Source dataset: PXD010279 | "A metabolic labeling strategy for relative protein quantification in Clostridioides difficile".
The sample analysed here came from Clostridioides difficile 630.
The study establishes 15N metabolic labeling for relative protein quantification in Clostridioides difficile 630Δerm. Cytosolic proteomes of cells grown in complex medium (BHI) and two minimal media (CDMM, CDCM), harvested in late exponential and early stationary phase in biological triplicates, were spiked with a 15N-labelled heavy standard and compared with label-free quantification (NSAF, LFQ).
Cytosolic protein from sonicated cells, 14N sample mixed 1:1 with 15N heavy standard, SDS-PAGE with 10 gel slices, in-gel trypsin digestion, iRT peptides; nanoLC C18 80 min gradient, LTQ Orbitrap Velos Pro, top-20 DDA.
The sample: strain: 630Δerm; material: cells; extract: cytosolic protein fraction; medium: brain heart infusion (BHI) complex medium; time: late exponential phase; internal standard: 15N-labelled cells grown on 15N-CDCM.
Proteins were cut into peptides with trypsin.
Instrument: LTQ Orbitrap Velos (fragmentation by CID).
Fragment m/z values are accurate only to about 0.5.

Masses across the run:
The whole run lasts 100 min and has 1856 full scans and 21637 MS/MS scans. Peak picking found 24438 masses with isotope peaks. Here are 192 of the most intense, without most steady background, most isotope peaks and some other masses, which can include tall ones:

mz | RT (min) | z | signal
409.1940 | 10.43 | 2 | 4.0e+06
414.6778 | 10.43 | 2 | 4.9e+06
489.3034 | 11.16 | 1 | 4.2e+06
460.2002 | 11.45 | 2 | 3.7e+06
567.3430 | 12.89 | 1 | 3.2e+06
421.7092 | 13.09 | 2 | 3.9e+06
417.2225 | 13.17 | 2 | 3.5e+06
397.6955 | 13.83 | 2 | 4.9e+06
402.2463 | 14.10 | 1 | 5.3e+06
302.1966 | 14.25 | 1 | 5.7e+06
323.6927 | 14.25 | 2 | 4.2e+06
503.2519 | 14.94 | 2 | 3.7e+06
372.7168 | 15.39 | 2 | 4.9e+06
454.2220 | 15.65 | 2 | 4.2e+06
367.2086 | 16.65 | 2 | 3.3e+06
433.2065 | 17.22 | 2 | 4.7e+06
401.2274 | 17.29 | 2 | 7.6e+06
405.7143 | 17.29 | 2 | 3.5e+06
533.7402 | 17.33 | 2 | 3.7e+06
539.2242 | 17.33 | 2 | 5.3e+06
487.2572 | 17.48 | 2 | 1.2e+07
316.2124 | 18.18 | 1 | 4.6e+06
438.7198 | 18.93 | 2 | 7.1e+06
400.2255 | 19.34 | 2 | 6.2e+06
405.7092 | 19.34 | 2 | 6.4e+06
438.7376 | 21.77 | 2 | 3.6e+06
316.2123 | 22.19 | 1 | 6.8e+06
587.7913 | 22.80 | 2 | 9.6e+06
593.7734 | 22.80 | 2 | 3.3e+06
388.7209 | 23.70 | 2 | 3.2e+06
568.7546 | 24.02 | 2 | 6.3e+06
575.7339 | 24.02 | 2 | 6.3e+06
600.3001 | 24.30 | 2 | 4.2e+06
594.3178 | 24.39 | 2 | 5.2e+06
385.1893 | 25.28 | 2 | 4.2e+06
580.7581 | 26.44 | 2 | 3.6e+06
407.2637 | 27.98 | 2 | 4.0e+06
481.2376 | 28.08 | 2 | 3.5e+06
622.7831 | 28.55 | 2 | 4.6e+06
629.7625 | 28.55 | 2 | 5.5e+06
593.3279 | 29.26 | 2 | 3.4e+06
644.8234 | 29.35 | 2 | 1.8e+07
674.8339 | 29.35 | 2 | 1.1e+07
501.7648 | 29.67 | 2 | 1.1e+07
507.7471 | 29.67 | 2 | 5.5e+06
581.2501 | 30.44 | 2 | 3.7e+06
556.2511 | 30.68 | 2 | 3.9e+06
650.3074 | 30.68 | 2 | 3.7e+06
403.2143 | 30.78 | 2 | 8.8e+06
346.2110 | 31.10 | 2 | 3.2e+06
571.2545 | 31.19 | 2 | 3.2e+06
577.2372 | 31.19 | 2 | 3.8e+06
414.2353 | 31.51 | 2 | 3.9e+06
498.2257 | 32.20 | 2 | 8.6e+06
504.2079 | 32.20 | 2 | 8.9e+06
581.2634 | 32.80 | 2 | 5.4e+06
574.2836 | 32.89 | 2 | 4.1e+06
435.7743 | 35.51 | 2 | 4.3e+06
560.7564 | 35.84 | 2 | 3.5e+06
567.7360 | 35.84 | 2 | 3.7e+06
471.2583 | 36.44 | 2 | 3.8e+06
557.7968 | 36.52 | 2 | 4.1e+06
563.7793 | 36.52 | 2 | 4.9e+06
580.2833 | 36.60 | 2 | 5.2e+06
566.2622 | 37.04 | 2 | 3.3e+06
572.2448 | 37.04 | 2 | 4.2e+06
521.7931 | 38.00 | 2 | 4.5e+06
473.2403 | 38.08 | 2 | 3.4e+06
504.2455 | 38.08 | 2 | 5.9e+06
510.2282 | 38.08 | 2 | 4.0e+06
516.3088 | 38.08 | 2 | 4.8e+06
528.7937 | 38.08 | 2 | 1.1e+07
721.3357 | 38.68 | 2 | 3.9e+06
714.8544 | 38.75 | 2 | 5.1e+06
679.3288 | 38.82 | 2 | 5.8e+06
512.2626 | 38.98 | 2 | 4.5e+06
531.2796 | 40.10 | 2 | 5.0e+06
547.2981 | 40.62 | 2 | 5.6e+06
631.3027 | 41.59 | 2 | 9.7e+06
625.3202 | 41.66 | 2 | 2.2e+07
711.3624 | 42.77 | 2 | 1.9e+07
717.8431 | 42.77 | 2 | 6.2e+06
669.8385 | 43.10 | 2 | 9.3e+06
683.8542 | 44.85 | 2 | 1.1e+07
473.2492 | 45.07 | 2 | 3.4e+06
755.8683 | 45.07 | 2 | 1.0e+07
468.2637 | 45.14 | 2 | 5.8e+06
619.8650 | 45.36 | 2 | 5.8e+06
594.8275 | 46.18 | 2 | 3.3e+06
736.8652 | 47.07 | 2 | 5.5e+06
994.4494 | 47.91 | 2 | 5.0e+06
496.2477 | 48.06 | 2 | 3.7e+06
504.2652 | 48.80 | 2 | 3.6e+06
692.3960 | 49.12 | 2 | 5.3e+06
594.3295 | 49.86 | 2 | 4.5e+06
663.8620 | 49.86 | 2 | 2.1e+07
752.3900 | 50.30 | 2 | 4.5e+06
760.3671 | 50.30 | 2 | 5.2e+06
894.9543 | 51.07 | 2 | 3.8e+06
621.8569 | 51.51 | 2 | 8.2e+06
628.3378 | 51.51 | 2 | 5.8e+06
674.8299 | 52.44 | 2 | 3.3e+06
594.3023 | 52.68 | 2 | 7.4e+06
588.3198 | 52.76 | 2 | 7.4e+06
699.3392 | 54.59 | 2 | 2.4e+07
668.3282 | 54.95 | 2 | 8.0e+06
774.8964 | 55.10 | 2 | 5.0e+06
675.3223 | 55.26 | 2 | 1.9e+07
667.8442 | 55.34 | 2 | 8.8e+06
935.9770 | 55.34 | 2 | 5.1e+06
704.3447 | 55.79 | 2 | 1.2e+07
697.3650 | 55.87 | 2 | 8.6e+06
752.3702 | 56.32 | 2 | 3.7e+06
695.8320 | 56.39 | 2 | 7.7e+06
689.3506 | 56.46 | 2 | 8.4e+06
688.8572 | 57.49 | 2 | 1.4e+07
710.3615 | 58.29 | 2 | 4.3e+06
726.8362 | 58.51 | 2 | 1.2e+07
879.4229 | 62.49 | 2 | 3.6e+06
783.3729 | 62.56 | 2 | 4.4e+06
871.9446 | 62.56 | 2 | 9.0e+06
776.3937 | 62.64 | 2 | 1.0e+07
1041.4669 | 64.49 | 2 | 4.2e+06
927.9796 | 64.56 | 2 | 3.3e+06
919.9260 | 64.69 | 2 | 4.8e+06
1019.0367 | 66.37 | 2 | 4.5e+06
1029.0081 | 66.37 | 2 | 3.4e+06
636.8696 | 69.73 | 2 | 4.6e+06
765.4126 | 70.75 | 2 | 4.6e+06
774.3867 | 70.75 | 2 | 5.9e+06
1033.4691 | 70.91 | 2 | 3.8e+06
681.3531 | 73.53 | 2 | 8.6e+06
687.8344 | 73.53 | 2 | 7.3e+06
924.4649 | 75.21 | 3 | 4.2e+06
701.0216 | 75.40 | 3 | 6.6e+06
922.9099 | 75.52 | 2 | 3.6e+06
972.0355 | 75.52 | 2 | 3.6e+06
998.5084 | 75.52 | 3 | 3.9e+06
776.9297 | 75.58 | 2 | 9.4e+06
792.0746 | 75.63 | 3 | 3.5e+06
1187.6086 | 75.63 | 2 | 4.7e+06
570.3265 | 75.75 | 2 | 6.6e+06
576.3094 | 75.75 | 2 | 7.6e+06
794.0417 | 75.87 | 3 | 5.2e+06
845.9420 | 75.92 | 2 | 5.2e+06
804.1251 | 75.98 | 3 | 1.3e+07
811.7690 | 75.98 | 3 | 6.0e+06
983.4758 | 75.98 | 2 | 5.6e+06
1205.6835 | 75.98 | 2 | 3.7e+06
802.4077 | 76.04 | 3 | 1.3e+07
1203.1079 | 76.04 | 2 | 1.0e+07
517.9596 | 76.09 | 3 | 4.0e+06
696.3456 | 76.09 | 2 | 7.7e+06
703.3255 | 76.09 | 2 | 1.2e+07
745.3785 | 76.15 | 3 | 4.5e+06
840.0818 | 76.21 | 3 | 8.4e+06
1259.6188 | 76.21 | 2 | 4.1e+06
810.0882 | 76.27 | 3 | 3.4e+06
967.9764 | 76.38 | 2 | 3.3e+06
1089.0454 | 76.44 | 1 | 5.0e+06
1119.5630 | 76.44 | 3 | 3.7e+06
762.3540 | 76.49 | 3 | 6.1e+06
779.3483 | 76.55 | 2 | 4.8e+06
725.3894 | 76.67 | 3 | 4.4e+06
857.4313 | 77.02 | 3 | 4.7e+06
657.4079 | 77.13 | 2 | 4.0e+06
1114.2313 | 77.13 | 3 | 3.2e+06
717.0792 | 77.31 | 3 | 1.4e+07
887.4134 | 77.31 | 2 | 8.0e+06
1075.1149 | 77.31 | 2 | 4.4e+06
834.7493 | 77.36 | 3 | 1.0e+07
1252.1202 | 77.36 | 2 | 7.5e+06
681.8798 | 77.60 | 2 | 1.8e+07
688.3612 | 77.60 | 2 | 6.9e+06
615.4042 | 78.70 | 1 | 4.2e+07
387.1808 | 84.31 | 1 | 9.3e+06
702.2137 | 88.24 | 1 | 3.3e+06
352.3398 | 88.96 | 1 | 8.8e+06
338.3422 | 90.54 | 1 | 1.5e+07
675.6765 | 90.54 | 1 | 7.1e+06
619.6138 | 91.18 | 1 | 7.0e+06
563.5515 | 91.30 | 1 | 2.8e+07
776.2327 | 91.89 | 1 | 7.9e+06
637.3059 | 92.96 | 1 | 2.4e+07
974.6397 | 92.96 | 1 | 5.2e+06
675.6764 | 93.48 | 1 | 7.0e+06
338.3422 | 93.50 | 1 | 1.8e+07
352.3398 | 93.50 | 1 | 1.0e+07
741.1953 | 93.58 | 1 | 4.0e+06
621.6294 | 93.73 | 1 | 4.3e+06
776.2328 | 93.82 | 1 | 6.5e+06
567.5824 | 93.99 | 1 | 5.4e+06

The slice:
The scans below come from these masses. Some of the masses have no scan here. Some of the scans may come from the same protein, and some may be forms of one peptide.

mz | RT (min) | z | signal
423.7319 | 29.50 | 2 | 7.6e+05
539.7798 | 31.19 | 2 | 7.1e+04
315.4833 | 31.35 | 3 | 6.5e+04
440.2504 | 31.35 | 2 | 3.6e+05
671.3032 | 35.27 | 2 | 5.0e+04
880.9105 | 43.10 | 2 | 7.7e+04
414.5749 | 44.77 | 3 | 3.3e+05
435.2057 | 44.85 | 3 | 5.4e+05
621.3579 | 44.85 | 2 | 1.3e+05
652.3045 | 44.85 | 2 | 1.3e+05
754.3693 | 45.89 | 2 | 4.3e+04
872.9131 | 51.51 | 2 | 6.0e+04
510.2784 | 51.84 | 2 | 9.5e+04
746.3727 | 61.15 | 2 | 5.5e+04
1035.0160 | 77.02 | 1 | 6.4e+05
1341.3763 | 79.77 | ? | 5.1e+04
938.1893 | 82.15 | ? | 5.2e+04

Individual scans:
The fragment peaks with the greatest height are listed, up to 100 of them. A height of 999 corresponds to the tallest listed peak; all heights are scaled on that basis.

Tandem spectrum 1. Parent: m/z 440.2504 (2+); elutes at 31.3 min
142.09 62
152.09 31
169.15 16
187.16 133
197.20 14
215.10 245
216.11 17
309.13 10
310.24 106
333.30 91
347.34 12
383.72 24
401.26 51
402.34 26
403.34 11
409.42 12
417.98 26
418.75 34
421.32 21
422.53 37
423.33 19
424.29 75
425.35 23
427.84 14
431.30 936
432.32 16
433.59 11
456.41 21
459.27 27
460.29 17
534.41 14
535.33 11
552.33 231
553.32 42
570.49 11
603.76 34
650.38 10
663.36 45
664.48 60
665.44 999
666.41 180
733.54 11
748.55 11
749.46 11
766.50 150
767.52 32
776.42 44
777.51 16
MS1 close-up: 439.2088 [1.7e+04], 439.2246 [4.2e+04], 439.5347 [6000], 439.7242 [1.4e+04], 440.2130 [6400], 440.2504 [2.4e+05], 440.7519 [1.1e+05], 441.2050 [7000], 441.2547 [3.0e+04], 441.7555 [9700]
Candidate sequences:
1) LTIQNYK - secure, 99%
Source protein: Glycoside hydrolase 123 catalytic domain-containing protein (CD630_25470, Q182N4)
Peak assignments:
- 424.29: y3+
- 552.33: y4+
- 665.44: y5+
- 333.30: y5++
- 766.50: y6+
- 383.72: y6++
- 215.10: b2+
- 456.41: b4+
- 187.16: a2+
- 310.24: y2+ or b3-H2O+
- 431.30: precursor-H2O++
- 425.35: y3+ M+1
- 666.41: y5+ M+1
- 767.52: y6+ M+1

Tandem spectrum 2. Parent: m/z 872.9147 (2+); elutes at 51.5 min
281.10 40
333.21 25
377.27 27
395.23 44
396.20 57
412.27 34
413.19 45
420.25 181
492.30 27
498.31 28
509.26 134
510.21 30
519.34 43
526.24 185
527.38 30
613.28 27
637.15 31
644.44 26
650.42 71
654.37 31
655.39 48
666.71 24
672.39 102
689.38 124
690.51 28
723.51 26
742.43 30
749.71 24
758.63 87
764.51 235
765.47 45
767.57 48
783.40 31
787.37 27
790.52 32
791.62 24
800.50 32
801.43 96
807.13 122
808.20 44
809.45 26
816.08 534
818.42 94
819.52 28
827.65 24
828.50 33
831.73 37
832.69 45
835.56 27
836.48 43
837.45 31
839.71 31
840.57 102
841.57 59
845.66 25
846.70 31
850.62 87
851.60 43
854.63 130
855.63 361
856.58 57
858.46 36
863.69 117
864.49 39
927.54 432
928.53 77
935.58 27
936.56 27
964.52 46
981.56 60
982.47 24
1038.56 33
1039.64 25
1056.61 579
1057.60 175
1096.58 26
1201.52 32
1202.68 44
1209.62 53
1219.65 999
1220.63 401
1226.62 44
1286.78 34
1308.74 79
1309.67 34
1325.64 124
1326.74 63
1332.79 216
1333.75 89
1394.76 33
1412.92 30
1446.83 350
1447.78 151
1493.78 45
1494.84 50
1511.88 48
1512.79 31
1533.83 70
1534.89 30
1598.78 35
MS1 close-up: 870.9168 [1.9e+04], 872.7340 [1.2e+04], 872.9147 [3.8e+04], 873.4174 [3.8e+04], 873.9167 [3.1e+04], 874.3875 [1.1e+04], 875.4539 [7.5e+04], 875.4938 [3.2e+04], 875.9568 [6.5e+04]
Candidate sequences:
1) NPSNLYEYNMVSVSK - secure, 99%
Source protein: Glycoside hydrolase 123 catalytic domain-containing protein (CD630_25470, Q182N4)
Peak assignments:
- 333.21: y3+
- 420.25: y4+
- 519.34: y5+
- 650.42: y6+
- 764.51: y7+
- 927.54: y8+
- 1056.61: y9+
- 1219.65: y10+
- 1332.79: y11+
- 1446.83: y12+
- 1533.83: y13+
- 816.08: y14++
- 413.19: b4+
- 526.24: b5+
- 689.38: b6+
- 818.42: b7+
- 981.56: b8+
- 1226.62: b10+
- 1325.64: b11+
- 1511.88: b13+
- 1598.78: b14+
- 1038.56: y9-H2O+
- 1202.68: y10-NH3+
- 758.63: y13-H2O++
- 807.13: y14-H2O++
- 281.10: b3-H2O+
- 395.23: b4-H2O+
- 396.20: b4-NH3+
- 509.26: b5-NH3+
- 672.39: b6-NH3+
- 800.50: b7-H2O+
- 801.43: b7-NH3+
- 964.52: b8-NH3+
- 1209.62: b10-NH3+
- 1394.76: b12-H2O+
- 1493.78: b13-H2O+
- 498.31: a5+
- 863.69: precursor-H2O++
- 510.21: b5-NH3+ M+1
- 527.38: b5+ M+1
- 690.51: b6+ M+1
- 765.47: y7+ M+1
- 819.52: b7+ M+1
- 928.53: y8+ M+1
- 982.47: b8+ M+1
- 1057.60: y9+ M+1
- 1220.63: y10+ M+1
- 1326.74: b11+ M+1
- 1333.75: y11+ M+1
- 1447.78: y12+ M+1
- 1512.79: b13+ M+1
- 1534.89: y13+ M+1

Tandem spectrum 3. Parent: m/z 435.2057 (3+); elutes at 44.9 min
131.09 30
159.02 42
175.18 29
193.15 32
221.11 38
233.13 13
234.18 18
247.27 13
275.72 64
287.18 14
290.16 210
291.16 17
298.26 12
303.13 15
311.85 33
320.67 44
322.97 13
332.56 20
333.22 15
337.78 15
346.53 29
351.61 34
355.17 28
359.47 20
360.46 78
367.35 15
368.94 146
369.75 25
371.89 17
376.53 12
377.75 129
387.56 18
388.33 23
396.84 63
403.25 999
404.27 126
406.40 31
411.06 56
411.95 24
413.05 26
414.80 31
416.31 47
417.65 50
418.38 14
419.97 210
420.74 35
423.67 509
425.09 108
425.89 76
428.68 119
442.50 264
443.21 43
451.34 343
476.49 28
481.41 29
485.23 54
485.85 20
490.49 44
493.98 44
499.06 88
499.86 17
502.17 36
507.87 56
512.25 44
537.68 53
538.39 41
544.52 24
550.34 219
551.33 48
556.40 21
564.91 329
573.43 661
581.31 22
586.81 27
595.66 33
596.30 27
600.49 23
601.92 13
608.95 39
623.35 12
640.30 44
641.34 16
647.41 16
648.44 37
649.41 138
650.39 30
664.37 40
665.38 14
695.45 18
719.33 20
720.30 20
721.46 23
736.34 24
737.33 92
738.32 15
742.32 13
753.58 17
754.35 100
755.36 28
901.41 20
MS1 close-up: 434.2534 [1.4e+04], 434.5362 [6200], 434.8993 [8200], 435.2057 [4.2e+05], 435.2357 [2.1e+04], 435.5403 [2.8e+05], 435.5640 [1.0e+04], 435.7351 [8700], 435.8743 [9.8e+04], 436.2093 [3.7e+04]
Candidate sequences:
1) SATHDQNFLDR - secure, 99%
Source protein: Glycoside hydrolase 123 catalytic domain-containing protein (CD630_25470, Q182N4)
Peak assignments:
- 175.18: y1+
- 290.16: y2+
- 403.25: y3+
- 550.34: y4+
- 664.37: y5+
- 396.84: y6++
- 573.43: y9++
- 608.95: y10++
- 159.02: b2+
- 512.25: b5+
- 640.30: b6+
- 320.67: b6++
- 754.35: b7+
- 377.75: b7++
- 901.41: b8+
- 451.34: b8++
- 507.87: b9++
- 736.34: b7-H2O+
- 737.33: b7-NH3+
- 368.94: b7-H2O++
- 442.50: b8-H2O++
- 131.09: a2+
- 499.06: b9-H2O++ or b9-NH3++
- 404.27: y3+ M+1
- 551.33: y4+ M+1
- 641.34: b6+ M+1
- 665.38: y5+ M+1
- 738.32: b7-NH3+ M+1
- 755.36: b7+ M+1

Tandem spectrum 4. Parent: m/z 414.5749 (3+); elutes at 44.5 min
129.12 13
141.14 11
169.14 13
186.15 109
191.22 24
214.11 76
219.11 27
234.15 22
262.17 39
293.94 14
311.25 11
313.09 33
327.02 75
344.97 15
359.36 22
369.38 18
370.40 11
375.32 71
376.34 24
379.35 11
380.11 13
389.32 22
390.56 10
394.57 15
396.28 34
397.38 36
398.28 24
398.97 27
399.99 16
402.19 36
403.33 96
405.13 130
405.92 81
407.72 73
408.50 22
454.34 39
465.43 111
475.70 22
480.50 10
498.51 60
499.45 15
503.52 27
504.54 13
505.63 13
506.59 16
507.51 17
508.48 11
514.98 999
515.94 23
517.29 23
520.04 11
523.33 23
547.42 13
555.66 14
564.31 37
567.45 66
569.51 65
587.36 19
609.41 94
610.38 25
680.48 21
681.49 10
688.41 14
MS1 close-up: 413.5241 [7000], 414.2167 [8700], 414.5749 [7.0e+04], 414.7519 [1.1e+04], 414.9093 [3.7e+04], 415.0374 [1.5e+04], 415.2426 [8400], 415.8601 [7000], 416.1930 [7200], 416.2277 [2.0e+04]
Candidate sequences:
1) NVVLKPLDESK - secure, 98%
Source protein: Glycoside hydrolase 123 catalytic domain-containing protein (CD630_25470, Q182N4)
Peak assignments:
- 234.15: y2+
- 465.43: y8++
- 514.98: y9++
- 564.31: y10++
- 214.11: b2+
- 313.09: b3+
- 186.15: a2+

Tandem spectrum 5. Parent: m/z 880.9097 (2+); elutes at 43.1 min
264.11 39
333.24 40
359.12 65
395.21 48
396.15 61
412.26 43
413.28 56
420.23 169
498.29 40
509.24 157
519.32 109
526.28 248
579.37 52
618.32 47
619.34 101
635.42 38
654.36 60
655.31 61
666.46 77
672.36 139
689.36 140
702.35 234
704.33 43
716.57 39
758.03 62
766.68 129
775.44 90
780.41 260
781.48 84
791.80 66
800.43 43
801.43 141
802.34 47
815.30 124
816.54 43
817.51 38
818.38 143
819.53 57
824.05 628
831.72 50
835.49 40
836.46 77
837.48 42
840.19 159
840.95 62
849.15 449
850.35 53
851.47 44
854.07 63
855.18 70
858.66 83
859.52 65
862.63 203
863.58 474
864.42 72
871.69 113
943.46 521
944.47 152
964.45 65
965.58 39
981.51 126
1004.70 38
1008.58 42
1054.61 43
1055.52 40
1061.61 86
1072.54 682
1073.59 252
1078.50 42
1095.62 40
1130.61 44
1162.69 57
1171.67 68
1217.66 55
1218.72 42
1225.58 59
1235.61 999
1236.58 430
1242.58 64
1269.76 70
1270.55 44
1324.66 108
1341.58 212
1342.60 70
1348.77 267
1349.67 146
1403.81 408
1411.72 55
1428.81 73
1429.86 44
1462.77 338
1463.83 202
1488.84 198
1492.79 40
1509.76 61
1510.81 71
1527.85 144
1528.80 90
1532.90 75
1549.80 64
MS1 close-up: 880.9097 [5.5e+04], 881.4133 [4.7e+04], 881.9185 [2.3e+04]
Compared with scan 2, the neutral mass is about 15.99 Da heavier. Shared peaks include that scan's b4+, b5+, b6+, b7+, b8+, y3+, y4+ and y5+. Shifted by that mass: that scan's b10+ to 1242.58, b11+ to 1341.58, y6+ to 666.46, y7+ to 780.41, y8+ to 943.46.
Candidate sequences:
1) NPSNLYEYNM[Oxidation]VSVSK - secure, 99%
Source protein: Glycoside hydrolase 123 catalytic domain-containing protein (CD630_25470, Q182N4)
Peak assignments:
- 333.24: y3+
- 420.23: y4+
- 519.32: y5+
- 666.46: y6+
- 780.41: y7+
- 943.46: y8+
- 1072.54: y9+
- 1235.61: y10+
- 618.32: y10++
- 1348.77: y11+
- 1462.77: y12+
- 1549.80: y13+
- 775.44: y13++
- 824.05: y14++
- 413.28: b4+
- 526.28: b5+
- 689.36: b6+
- 818.38: b7+
- 981.51: b8+
- 1095.62: b9+
- 1242.58: b10+
- 1341.58: b11+
- 1217.66: y10-H2O+
- 395.21: b4-H2O+
- 396.15: b4-NH3+
- 509.24: b5-NH3+
- 672.36: b6-NH3+
- 800.43: b7-H2O+
- 801.43: b7-NH3+
- 964.45: b8-NH3+
- 1078.50: b9-NH3+
- 1225.58: b10-NH3+
- 1324.66: b11-NH3+
- 1509.76: b13-H2O+
- 498.29: a5+
- 871.69: precursor-H2O++
- 781.48: y7+ M+1
- 802.34: b7-NH3+ M+1
- 819.53: b7+ M+1
- 944.47: y8+ M+1
- 965.58: b8-NH3+ M+1
- 1073.59: y9+ M+1
- 1218.72: y10-H2O+ M+1
- 1236.58: y10+ M+1
- 1342.60: b11+ M+1
- 1349.67: y11+ M+1
- 1463.83: y12+ M+1

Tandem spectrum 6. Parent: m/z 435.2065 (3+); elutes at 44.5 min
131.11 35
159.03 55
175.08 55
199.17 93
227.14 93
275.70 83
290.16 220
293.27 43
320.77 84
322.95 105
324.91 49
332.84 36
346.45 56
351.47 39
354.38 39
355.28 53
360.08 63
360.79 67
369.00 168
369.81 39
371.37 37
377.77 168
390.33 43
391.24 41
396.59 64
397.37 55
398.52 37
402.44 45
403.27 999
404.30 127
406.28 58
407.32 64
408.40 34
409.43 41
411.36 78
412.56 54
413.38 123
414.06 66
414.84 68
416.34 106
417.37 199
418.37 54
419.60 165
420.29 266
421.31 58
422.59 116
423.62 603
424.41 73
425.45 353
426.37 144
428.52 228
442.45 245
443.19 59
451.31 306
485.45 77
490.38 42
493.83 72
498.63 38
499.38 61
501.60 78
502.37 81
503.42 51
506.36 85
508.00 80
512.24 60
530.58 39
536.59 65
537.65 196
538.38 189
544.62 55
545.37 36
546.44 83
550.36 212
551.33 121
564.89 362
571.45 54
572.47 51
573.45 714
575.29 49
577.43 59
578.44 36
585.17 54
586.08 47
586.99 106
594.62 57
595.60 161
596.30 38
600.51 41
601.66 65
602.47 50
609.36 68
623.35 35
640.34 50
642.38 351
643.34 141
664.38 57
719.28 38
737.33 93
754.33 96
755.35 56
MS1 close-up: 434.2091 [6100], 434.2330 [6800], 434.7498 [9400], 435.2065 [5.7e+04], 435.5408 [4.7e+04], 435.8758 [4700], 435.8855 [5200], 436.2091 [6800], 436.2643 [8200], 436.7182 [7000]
The same precursor as scan 3 and at about the same time. The peaks in common include that scan's b7++, b8++, y1+, y2+, y3+, y4+, y5+ and y9++.
Candidate sequences:
1) SATHDQNFLDR - secure, 99%
Source protein: Glycoside hydrolase 123 catalytic domain-containing protein (CD630_25470, Q182N4)
Peak assignments:
- 175.08: y1+
- 290.16: y2+
- 403.27: y3+
- 550.36: y4+
- 275.70: y4++
- 664.38: y5+
- 573.45: y9++
- 159.03: b2+
- 199.17: b4++
- 512.24: b5+
- 640.34: b6+
- 320.77: b6++
- 754.33: b7+
- 377.77: b7++
- 451.31: b8++
- 442.45: b8-H2O++
- 404.30: y3+ M+1
- 755.35: b7+ M+1

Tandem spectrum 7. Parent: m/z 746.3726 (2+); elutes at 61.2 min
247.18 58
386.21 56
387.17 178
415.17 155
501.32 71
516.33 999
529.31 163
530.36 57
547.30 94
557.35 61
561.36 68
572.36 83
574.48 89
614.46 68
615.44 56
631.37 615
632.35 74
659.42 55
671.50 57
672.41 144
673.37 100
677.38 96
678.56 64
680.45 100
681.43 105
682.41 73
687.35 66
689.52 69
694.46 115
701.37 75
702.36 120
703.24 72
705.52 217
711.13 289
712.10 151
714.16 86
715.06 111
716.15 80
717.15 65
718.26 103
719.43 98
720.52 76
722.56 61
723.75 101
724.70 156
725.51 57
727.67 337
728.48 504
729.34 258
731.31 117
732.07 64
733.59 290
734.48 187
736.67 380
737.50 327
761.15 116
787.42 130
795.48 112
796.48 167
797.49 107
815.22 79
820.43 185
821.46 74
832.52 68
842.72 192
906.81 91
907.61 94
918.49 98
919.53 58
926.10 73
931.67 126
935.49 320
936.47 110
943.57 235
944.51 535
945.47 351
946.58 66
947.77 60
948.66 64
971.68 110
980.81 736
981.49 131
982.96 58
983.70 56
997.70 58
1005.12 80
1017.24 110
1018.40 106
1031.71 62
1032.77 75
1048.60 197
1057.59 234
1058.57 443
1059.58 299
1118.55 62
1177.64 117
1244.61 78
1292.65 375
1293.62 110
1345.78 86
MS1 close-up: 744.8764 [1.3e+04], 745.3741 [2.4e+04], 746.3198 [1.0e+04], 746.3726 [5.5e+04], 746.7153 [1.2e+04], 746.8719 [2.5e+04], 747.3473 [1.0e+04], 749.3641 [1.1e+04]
Candidate sequences:
1) AKDEIDDMSINLK - secure, 99%
Source protein: Glycoside hydrolase 123 catalytic domain-containing protein (CD630_25470, Q182N4)
Peak assignments:
- 574.48: y5+
- 705.52: y6+
- 820.43: y7+
- 935.49: y8+
- 1048.60: y9+
- 1177.64: y10+
- 1292.65: y11+
- 711.13: y12++
- 672.41: b6+
- 787.42: b7+
- 1118.55: b10+
- 1345.78: b12+
- 687.35: y6-H2O+
- 529.31: a5+
- 918.49: b8+ or y8-NH3+
- 821.46: y7+ M+1
- 936.47: y8+ M+1
- 1293.62: y11+ M+1

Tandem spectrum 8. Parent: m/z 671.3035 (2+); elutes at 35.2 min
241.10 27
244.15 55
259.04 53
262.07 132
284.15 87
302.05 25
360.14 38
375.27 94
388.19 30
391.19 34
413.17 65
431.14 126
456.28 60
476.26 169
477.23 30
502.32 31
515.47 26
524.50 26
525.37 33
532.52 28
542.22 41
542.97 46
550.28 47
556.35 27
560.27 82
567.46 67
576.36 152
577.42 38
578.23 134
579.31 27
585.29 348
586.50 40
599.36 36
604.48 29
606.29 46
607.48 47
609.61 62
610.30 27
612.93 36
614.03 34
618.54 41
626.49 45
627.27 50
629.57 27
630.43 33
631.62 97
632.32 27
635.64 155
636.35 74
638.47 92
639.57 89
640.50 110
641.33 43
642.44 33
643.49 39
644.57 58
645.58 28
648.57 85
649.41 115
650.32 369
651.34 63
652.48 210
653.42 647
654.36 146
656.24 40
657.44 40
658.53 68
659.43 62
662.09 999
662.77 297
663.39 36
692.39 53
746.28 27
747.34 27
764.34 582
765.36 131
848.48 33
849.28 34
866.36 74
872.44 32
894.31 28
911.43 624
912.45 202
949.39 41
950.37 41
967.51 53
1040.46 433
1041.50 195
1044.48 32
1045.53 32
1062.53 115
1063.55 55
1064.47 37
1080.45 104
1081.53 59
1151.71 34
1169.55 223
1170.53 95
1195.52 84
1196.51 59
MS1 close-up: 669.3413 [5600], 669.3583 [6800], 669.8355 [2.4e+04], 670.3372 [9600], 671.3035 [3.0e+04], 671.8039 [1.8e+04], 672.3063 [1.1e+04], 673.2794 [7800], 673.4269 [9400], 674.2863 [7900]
Candidate sequences:
1) ATEEFNC[Propionamide]TIDK - secure, 99%
Source protein: Glycoside hydrolase 123 catalytic domain-containing protein (CD630_25470, Q182N4)
Peak assignments:
- 262.07: y2+
- 375.27: y3+
- 476.26: y4+
- 650.32: y5+
- 764.34: y6+
- 911.43: y7+
- 1040.46: y8+
- 1169.55: y9+
- 585.29: y9++
- 302.05: b3+
- 431.14: b4+
- 578.23: b5+
- 692.39: b6+
- 866.36: b7+
- 967.51: b8+
- 1080.45: b9+
- 1195.52: b10+
- 244.15: y2-H2O+
- 632.32: y5-H2O+
- 747.34: y6-NH3+
- 576.36: y9-H2O++
- 284.15: b3-H2O+
- 413.17: b4-H2O+
- 560.27: b5-H2O+
- 849.28: b7-NH3+
- 949.39: b8-H2O+
- 1062.53: b9-H2O+
- 550.28: a5+
- 662.09: precursor-H2O++
- 477.23: y4+ M+1
- 579.31: b5+ M+1
- 651.34: y5+ M+1
- 765.36: y6+ M+1
- 912.45: y7+ M+1
- 1041.50: y8+ M+1
- 1081.53: b9+ M+1
- 1170.53: y9+ M+1
- 1196.51: b10+ M+1

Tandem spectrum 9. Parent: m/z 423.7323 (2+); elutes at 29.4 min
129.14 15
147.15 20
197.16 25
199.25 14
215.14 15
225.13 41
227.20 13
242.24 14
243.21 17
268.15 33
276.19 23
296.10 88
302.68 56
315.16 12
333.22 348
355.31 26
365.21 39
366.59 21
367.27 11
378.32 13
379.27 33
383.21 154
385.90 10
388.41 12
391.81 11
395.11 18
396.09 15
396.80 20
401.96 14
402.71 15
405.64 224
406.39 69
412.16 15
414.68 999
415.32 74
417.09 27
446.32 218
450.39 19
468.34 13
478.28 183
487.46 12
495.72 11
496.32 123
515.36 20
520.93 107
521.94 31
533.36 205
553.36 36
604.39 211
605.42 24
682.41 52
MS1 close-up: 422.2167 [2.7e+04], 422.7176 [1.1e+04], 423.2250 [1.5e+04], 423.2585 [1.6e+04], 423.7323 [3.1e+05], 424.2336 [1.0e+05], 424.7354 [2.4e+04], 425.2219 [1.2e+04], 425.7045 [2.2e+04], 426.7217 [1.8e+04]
Candidate sequences:
1) ELASLGEK - secure, 99%
Source protein: Glycoside hydrolase 123 catalytic domain-containing protein (CD630_25470, Q182N4)
Peak assignments:
- 147.15: y1+
- 276.19: y2+
- 333.22: y3+
- 446.32: y4+
- 533.36: y5+
- 604.39: y6+
- 302.68: y6++
- 515.36: y5-H2O+
- 225.13: b2-H2O+
- 296.10: b3-H2O+
- 383.21: b4-H2O+
- 496.32: b5-H2O+
- 553.36: b6-H2O+
- 682.41: b7-H2O+
- 414.68: precursor-H2O++
- 605.42: y6+ M+1

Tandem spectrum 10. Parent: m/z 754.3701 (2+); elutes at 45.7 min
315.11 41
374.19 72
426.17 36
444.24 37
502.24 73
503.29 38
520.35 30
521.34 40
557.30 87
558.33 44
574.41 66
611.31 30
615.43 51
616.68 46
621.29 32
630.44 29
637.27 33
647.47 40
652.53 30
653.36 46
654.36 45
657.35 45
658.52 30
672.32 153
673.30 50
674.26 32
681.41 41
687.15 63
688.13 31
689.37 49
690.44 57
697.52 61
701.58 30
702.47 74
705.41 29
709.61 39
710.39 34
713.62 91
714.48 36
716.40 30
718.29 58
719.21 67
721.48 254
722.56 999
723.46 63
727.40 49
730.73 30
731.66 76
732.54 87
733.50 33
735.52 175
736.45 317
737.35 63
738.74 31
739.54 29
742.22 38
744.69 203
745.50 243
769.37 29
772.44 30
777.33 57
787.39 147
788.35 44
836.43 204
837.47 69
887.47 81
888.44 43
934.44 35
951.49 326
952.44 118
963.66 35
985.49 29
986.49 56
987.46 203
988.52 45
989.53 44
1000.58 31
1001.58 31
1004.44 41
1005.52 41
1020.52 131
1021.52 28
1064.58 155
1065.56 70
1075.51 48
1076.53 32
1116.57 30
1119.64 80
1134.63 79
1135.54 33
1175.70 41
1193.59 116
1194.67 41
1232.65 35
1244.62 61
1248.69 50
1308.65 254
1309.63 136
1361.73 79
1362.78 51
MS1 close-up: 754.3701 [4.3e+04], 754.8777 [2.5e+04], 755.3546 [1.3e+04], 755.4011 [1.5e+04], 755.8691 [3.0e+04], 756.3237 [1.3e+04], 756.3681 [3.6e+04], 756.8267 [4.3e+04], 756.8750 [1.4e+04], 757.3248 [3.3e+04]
Compared with scan 7, this peptide measures about 15.99 Da heavier. Shared peaks include scan 7's b6+, b7+ and y5+. Moved by the same mass: that scan's b10+ to 1134.63, b12+ to 1361.73, y6+ to 721.48, y7+ to 836.43, y8+ to 951.49.
Candidate sequences:
1) AKDEIDDM[Oxidation]SINLK - secure, 99%
Source protein: Glycoside hydrolase 123 catalytic domain-containing protein (CD630_25470, Q182N4)
Peak assignments:
- 374.19: y3+
- 574.41: y5+
- 721.48: y6+
- 836.43: y7+
- 951.49: y8+
- 1064.58: y9+
- 1193.59: y10+
- 1308.65: y11+
- 444.24: b4+
- 557.30: b5+
- 672.32: b6+
- 787.39: b7+
- 1134.63: b10+
- 1248.69: b11+
- 1361.73: b12+
- 1175.70: y10-H2O+
- 426.17: b4-H2O+
- 769.37: b7-H2O+
- 1004.44: b9-NH3+
- 1116.57: b10-H2O+
- 745.50: precursor-H2O++
- 673.30: b6+ M+1
- 788.35: b7+ M+1
- 837.47: y7+ M+1
- 952.44: y8+ M+1
- 1065.56: y9+ M+1
- 1135.54: b10+ M+1
- 1194.67: y10+ M+1
- 1309.63: y11+ M+1
- 1362.78: b12+ M+1

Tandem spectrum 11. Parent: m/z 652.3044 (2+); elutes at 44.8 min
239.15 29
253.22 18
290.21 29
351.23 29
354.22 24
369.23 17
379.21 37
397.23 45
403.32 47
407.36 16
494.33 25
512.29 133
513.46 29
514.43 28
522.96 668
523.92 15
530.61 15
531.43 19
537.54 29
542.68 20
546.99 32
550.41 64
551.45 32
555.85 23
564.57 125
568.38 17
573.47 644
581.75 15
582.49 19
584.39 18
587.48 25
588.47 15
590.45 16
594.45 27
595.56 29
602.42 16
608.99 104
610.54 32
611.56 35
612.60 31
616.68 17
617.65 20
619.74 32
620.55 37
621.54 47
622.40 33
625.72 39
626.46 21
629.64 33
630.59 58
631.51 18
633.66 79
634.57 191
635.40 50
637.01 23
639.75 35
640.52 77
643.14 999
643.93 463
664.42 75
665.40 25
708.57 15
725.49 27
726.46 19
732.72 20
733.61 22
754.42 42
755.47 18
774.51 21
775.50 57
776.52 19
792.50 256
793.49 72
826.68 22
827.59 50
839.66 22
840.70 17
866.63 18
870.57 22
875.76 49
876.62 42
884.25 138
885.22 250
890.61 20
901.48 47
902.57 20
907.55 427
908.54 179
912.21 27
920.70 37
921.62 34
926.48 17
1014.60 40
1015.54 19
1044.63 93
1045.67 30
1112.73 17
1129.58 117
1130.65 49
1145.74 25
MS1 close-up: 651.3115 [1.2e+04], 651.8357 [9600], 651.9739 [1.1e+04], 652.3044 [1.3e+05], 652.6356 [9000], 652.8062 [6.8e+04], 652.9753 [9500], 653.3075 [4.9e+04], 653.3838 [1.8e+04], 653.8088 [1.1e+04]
Same neutral mass as scan 3, in a different charge state and at about the same time. Recurring here: scan 3's b7+, b8+, y2+, y3+, y4+, y5+, y9++ and y10++.
Candidate sequences:
1) SATHDQNFLDR - secure, 99%
Source protein: Glycoside hydrolase 123 catalytic domain-containing protein (CD630_25470, Q182N4)
Peak assignments:
- 290.21: y2+
- 403.32: y3+
- 550.41: y4+
- 664.42: y5+
- 792.50: y6+
- 907.55: y7+
- 1044.63: y8+
- 522.96: y8++
- 573.47: y9++
- 608.99: y10++
- 397.23: b4+
- 512.29: b5+
- 754.42: b7+
- 901.48: b8+
- 1014.60: b9+
- 1129.58: b10+
- 774.51: y6-H2O+
- 775.50: y6-NH3+
- 564.57: y9-H2O++
- 379.21: b4-H2O+
- 494.33: b5-H2O+
- 643.14: precursor-H2O++
- 513.46: b5+ M+1
- 665.40: y5+ M+1
- 755.47: b7+ M+1
- 776.52: y6-NH3+ M+1
- 793.49: y6+ M+1
- 902.57: b8+ M+1
- 908.54: y7+ M+1
- 1015.54: b9+ M+1
- 1045.67: y8+ M+1
- 1130.65: b10+ M+1

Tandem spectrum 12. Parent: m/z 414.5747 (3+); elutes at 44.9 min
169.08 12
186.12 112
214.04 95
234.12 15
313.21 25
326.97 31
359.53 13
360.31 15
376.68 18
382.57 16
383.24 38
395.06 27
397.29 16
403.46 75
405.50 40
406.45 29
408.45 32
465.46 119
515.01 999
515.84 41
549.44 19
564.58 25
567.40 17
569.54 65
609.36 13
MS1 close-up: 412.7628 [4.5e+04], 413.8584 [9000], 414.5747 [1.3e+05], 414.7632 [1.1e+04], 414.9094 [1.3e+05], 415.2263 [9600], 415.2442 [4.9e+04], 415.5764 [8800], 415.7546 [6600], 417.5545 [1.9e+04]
Same precursor as scan 4 and at about the same time. Recurring here: scan 4's b2+, b3+, y8++, y9++ and y10++.
Candidate sequences:
1) NVVLKPLDESK - secure, 99%
Source protein: Glycoside hydrolase 123 catalytic domain-containing protein (CD630_25470, Q182N4)
Peak assignments:
- 465.46: y8++
- 515.01: y9++
- 564.58: y10++
- 214.04: b2+
- 313.21: b3+
- 186.12: a2+

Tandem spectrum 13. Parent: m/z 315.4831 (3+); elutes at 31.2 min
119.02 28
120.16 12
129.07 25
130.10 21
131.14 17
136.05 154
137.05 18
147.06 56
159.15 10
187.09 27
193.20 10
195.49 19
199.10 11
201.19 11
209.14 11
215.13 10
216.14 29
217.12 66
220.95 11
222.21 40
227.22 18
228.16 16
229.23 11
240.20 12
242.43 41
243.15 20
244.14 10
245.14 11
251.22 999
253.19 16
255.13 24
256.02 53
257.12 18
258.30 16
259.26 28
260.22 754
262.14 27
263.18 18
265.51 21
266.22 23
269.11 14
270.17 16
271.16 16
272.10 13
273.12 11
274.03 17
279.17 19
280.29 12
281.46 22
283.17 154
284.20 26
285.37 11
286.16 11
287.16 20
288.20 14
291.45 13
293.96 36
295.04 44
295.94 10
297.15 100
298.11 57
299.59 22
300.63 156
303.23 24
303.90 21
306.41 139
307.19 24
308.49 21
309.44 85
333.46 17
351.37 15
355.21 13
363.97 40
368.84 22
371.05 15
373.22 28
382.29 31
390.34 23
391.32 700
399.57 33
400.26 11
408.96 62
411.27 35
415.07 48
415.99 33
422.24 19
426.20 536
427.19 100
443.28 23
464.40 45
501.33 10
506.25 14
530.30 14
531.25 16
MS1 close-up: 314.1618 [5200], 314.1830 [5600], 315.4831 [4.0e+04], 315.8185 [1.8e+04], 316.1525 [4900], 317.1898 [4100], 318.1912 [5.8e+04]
Candidate sequences:
1) YFDEKDK - probable, 85%
Source protein: Glycoside hydrolase 123 catalytic domain-containing protein (CD630_25470, Q182N4)
Peak assignments:
- 147.06: y1+
- 262.14: y2+
- 390.34: y3+
- 260.22: y4++
- 391.32: y6++
- 426.20: b3+
- 251.22: y4-H2O++
- 283.17: a2+
- 136.05: imm. Y
- 427.19: b3+ M+1

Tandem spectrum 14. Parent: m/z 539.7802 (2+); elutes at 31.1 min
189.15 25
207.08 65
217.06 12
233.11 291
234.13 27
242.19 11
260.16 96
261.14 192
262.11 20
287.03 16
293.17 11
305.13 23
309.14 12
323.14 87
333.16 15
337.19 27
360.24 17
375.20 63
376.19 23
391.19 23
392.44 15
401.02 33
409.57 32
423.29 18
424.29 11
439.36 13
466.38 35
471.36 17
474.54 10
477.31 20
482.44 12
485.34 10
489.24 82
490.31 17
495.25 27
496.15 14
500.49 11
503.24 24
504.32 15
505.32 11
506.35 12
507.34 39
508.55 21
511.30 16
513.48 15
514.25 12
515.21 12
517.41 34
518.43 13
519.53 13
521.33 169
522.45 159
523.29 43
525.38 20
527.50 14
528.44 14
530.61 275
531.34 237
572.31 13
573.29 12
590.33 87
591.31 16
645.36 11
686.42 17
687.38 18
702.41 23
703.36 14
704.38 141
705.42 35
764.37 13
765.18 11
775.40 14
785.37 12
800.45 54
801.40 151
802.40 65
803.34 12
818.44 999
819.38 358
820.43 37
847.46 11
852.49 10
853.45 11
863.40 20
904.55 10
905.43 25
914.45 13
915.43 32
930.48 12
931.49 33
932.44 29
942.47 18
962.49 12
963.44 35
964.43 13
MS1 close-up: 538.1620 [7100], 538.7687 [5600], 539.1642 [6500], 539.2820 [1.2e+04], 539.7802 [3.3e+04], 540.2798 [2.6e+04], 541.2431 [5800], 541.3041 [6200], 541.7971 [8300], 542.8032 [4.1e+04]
Candidate sequences:
1) FINNTNDLK - secure, 99%
Source protein: Glycoside hydrolase 123 catalytic domain-containing protein (CD630_25470, Q182N4)
Peak assignments:
- 260.16: y2+
- 818.44: y7+
- 931.49: y8+
- 466.38: y8++
- 261.14: b2+
- 932.44: b8+
- 800.45: y7-H2O+
- 915.43: b8-NH3+
- 233.11: a2+
- 489.24: y4+ or b4+
- 590.33: y5+ or b5+
- 704.38: y6+ or b6+
- 801.40: b7-H2O+ or y7-NH3+
- 530.61: precursor-H2O++

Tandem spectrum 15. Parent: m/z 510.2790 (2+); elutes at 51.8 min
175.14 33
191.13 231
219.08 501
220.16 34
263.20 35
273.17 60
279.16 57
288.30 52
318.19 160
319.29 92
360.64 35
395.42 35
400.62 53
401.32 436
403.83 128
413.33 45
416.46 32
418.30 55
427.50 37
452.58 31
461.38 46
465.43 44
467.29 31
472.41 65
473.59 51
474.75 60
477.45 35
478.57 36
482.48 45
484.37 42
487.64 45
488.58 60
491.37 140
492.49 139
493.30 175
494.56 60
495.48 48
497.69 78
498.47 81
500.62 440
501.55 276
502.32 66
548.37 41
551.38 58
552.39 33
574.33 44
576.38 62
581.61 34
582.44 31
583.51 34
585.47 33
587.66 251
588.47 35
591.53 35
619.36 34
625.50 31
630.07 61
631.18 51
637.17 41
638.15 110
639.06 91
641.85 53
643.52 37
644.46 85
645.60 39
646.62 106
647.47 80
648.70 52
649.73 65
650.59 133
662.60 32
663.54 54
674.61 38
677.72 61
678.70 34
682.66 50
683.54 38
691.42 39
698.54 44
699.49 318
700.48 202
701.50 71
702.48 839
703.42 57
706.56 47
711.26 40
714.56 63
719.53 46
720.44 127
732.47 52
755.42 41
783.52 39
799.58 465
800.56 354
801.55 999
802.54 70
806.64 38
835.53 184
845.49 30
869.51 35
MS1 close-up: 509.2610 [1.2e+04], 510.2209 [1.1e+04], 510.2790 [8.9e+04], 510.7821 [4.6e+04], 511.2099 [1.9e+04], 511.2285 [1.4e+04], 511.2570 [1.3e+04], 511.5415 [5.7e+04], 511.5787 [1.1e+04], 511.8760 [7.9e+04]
Candidate sequences:
1) AFVN[Deamidated]DAILR - secure, 98%
Source protein: Glycoside hydrolase 123 catalytic domain-containing protein (CD630_25470, Q182N4)
Peak assignments:
- 175.14: y1+
- 288.30: y2+
- 401.32: y3+
- 472.41: y4+
- 702.48: y6+
- 801.55: y7+
- 219.08: b2+
- 318.19: b3+
- 548.37: b5+
- 619.36: b6+
- 732.47: b7+
- 845.49: b8+
- 783.52: y7-H2O+
- 191.13: a2+
- 703.42: y6+ M+1
- 802.54: y7+ M+1

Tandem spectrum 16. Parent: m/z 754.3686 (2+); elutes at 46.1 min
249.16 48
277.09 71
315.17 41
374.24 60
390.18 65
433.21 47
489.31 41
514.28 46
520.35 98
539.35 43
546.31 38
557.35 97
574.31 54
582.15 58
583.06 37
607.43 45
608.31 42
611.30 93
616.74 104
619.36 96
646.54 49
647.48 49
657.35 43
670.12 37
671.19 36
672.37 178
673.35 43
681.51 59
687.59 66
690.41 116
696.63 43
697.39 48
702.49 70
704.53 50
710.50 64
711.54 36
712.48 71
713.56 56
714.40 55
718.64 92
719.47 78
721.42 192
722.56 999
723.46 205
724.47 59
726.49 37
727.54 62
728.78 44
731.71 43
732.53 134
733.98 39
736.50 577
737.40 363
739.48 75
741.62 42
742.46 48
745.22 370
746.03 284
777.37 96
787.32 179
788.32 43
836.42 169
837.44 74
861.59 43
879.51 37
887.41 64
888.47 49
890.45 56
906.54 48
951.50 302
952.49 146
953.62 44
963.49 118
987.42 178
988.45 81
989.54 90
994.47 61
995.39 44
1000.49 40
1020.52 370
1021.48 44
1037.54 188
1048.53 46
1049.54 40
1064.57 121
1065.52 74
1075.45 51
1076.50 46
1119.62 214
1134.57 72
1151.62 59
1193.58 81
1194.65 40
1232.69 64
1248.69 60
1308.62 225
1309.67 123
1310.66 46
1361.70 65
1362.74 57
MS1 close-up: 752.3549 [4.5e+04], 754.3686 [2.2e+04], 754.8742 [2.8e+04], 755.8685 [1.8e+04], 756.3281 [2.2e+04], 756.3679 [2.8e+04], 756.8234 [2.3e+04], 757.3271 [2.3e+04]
Same precursor as scan 10 and at about the same time. Shared peaks include that scan's y3+, y5+, y6+, y7+, y8+, y9+, y10+ and y11+.
Candidate sequences:
1) AKDEIDDM[Oxidation]SINLK - secure, 99%
Source protein: Glycoside hydrolase 123 catalytic domain-containing protein (CD630_25470, Q182N4)
Peak assignments:
- 374.24: y3+
- 574.31: y5+
- 721.42: y6+
- 836.42: y7+
- 951.50: y8+
- 1064.57: y9+
- 1193.58: y10+
- 1308.62: y11+
- 315.17: b3+
- 557.35: b5+
- 672.37: b6+
- 787.32: b7+
- 1021.48: b9+
- 1134.57: b10+
- 1248.69: b11+
- 1361.70: b12+
- 539.35: b5-H2O+
- 745.22: precursor-H2O++
- 673.35: b6+ M+1
- 788.32: b7+ M+1
- 837.44: y7+ M+1
- 952.49: y8+ M+1
- 1065.52: y9+ M+1
- 1194.65: y10+ M+1
- 1309.67: y11+ M+1
- 1362.74: b12+ M+1

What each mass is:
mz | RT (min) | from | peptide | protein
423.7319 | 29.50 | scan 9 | ELASLGEK | Glycoside hydrolase 123 catalytic domain-containing protein (Q182N4)
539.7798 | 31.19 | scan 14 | FINNTNDLK | Glycoside hydrolase 123 catalytic domain-containing protein (Q182N4)
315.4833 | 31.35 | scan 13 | YFDEKDK | Glycoside hydrolase 123 catalytic domain-containing protein (Q182N4)
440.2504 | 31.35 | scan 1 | LTIQNYK | Glycoside hydrolase 123 catalytic domain-containing protein (Q182N4)
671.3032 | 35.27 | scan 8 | ATEEFNC[Propionamide]TIDK | Glycoside hydrolase 123 catalytic domain-containing protein (Q182N4)
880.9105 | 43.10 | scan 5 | NPSNLYEYNM[Oxidation]VSVSK | Glycoside hydrolase 123 catalytic domain-containing protein (Q182N4)
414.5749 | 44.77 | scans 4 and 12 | NVVLKPLDESK | Glycoside hydrolase 123 catalytic domain-containing protein (Q182N4)
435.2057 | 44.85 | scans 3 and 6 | SATHDQNFLDR | Glycoside hydrolase 123 catalytic domain-containing protein (Q182N4)
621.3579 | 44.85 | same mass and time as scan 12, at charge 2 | NVVLKPLDESK | Glycoside hydrolase 123 catalytic domain-containing protein (Q182N4)
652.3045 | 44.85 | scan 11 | SATHDQNFLDR | Glycoside hydrolase 123 catalytic domain-containing protein (Q182N4)
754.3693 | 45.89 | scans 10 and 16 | AKDEIDDM[Oxidation]SINLK | Glycoside hydrolase 123 catalytic domain-containing protein (Q182N4)
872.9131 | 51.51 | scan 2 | NPSNLYEYNMVSVSK | Glycoside hydrolase 123 catalytic domain-containing protein (Q182N4)
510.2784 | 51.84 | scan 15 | AFVN[Deamidated]DAILR | Glycoside hydrolase 123 catalytic domain-containing protein (Q182N4)
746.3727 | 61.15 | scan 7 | AKDEIDDMSINLK | Glycoside hydrolase 123 catalytic domain-containing protein (Q182N4)
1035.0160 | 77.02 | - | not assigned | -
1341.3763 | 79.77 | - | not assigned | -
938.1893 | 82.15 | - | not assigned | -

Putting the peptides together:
- Scans 1, 2, 3, 4, 5, 6, 7, 8, 9, 10, 11, 12, 13, 14, 15 and 16: 10 peptides of Glycoside hydrolase 123 catalytic domain-containing protein (CD630_25470, Q182N4). These scans cover residues 48-58, 99-107, 165-175, 210-217, 239-253, 311-317, 321-329 and 381-411 of its 582 residues.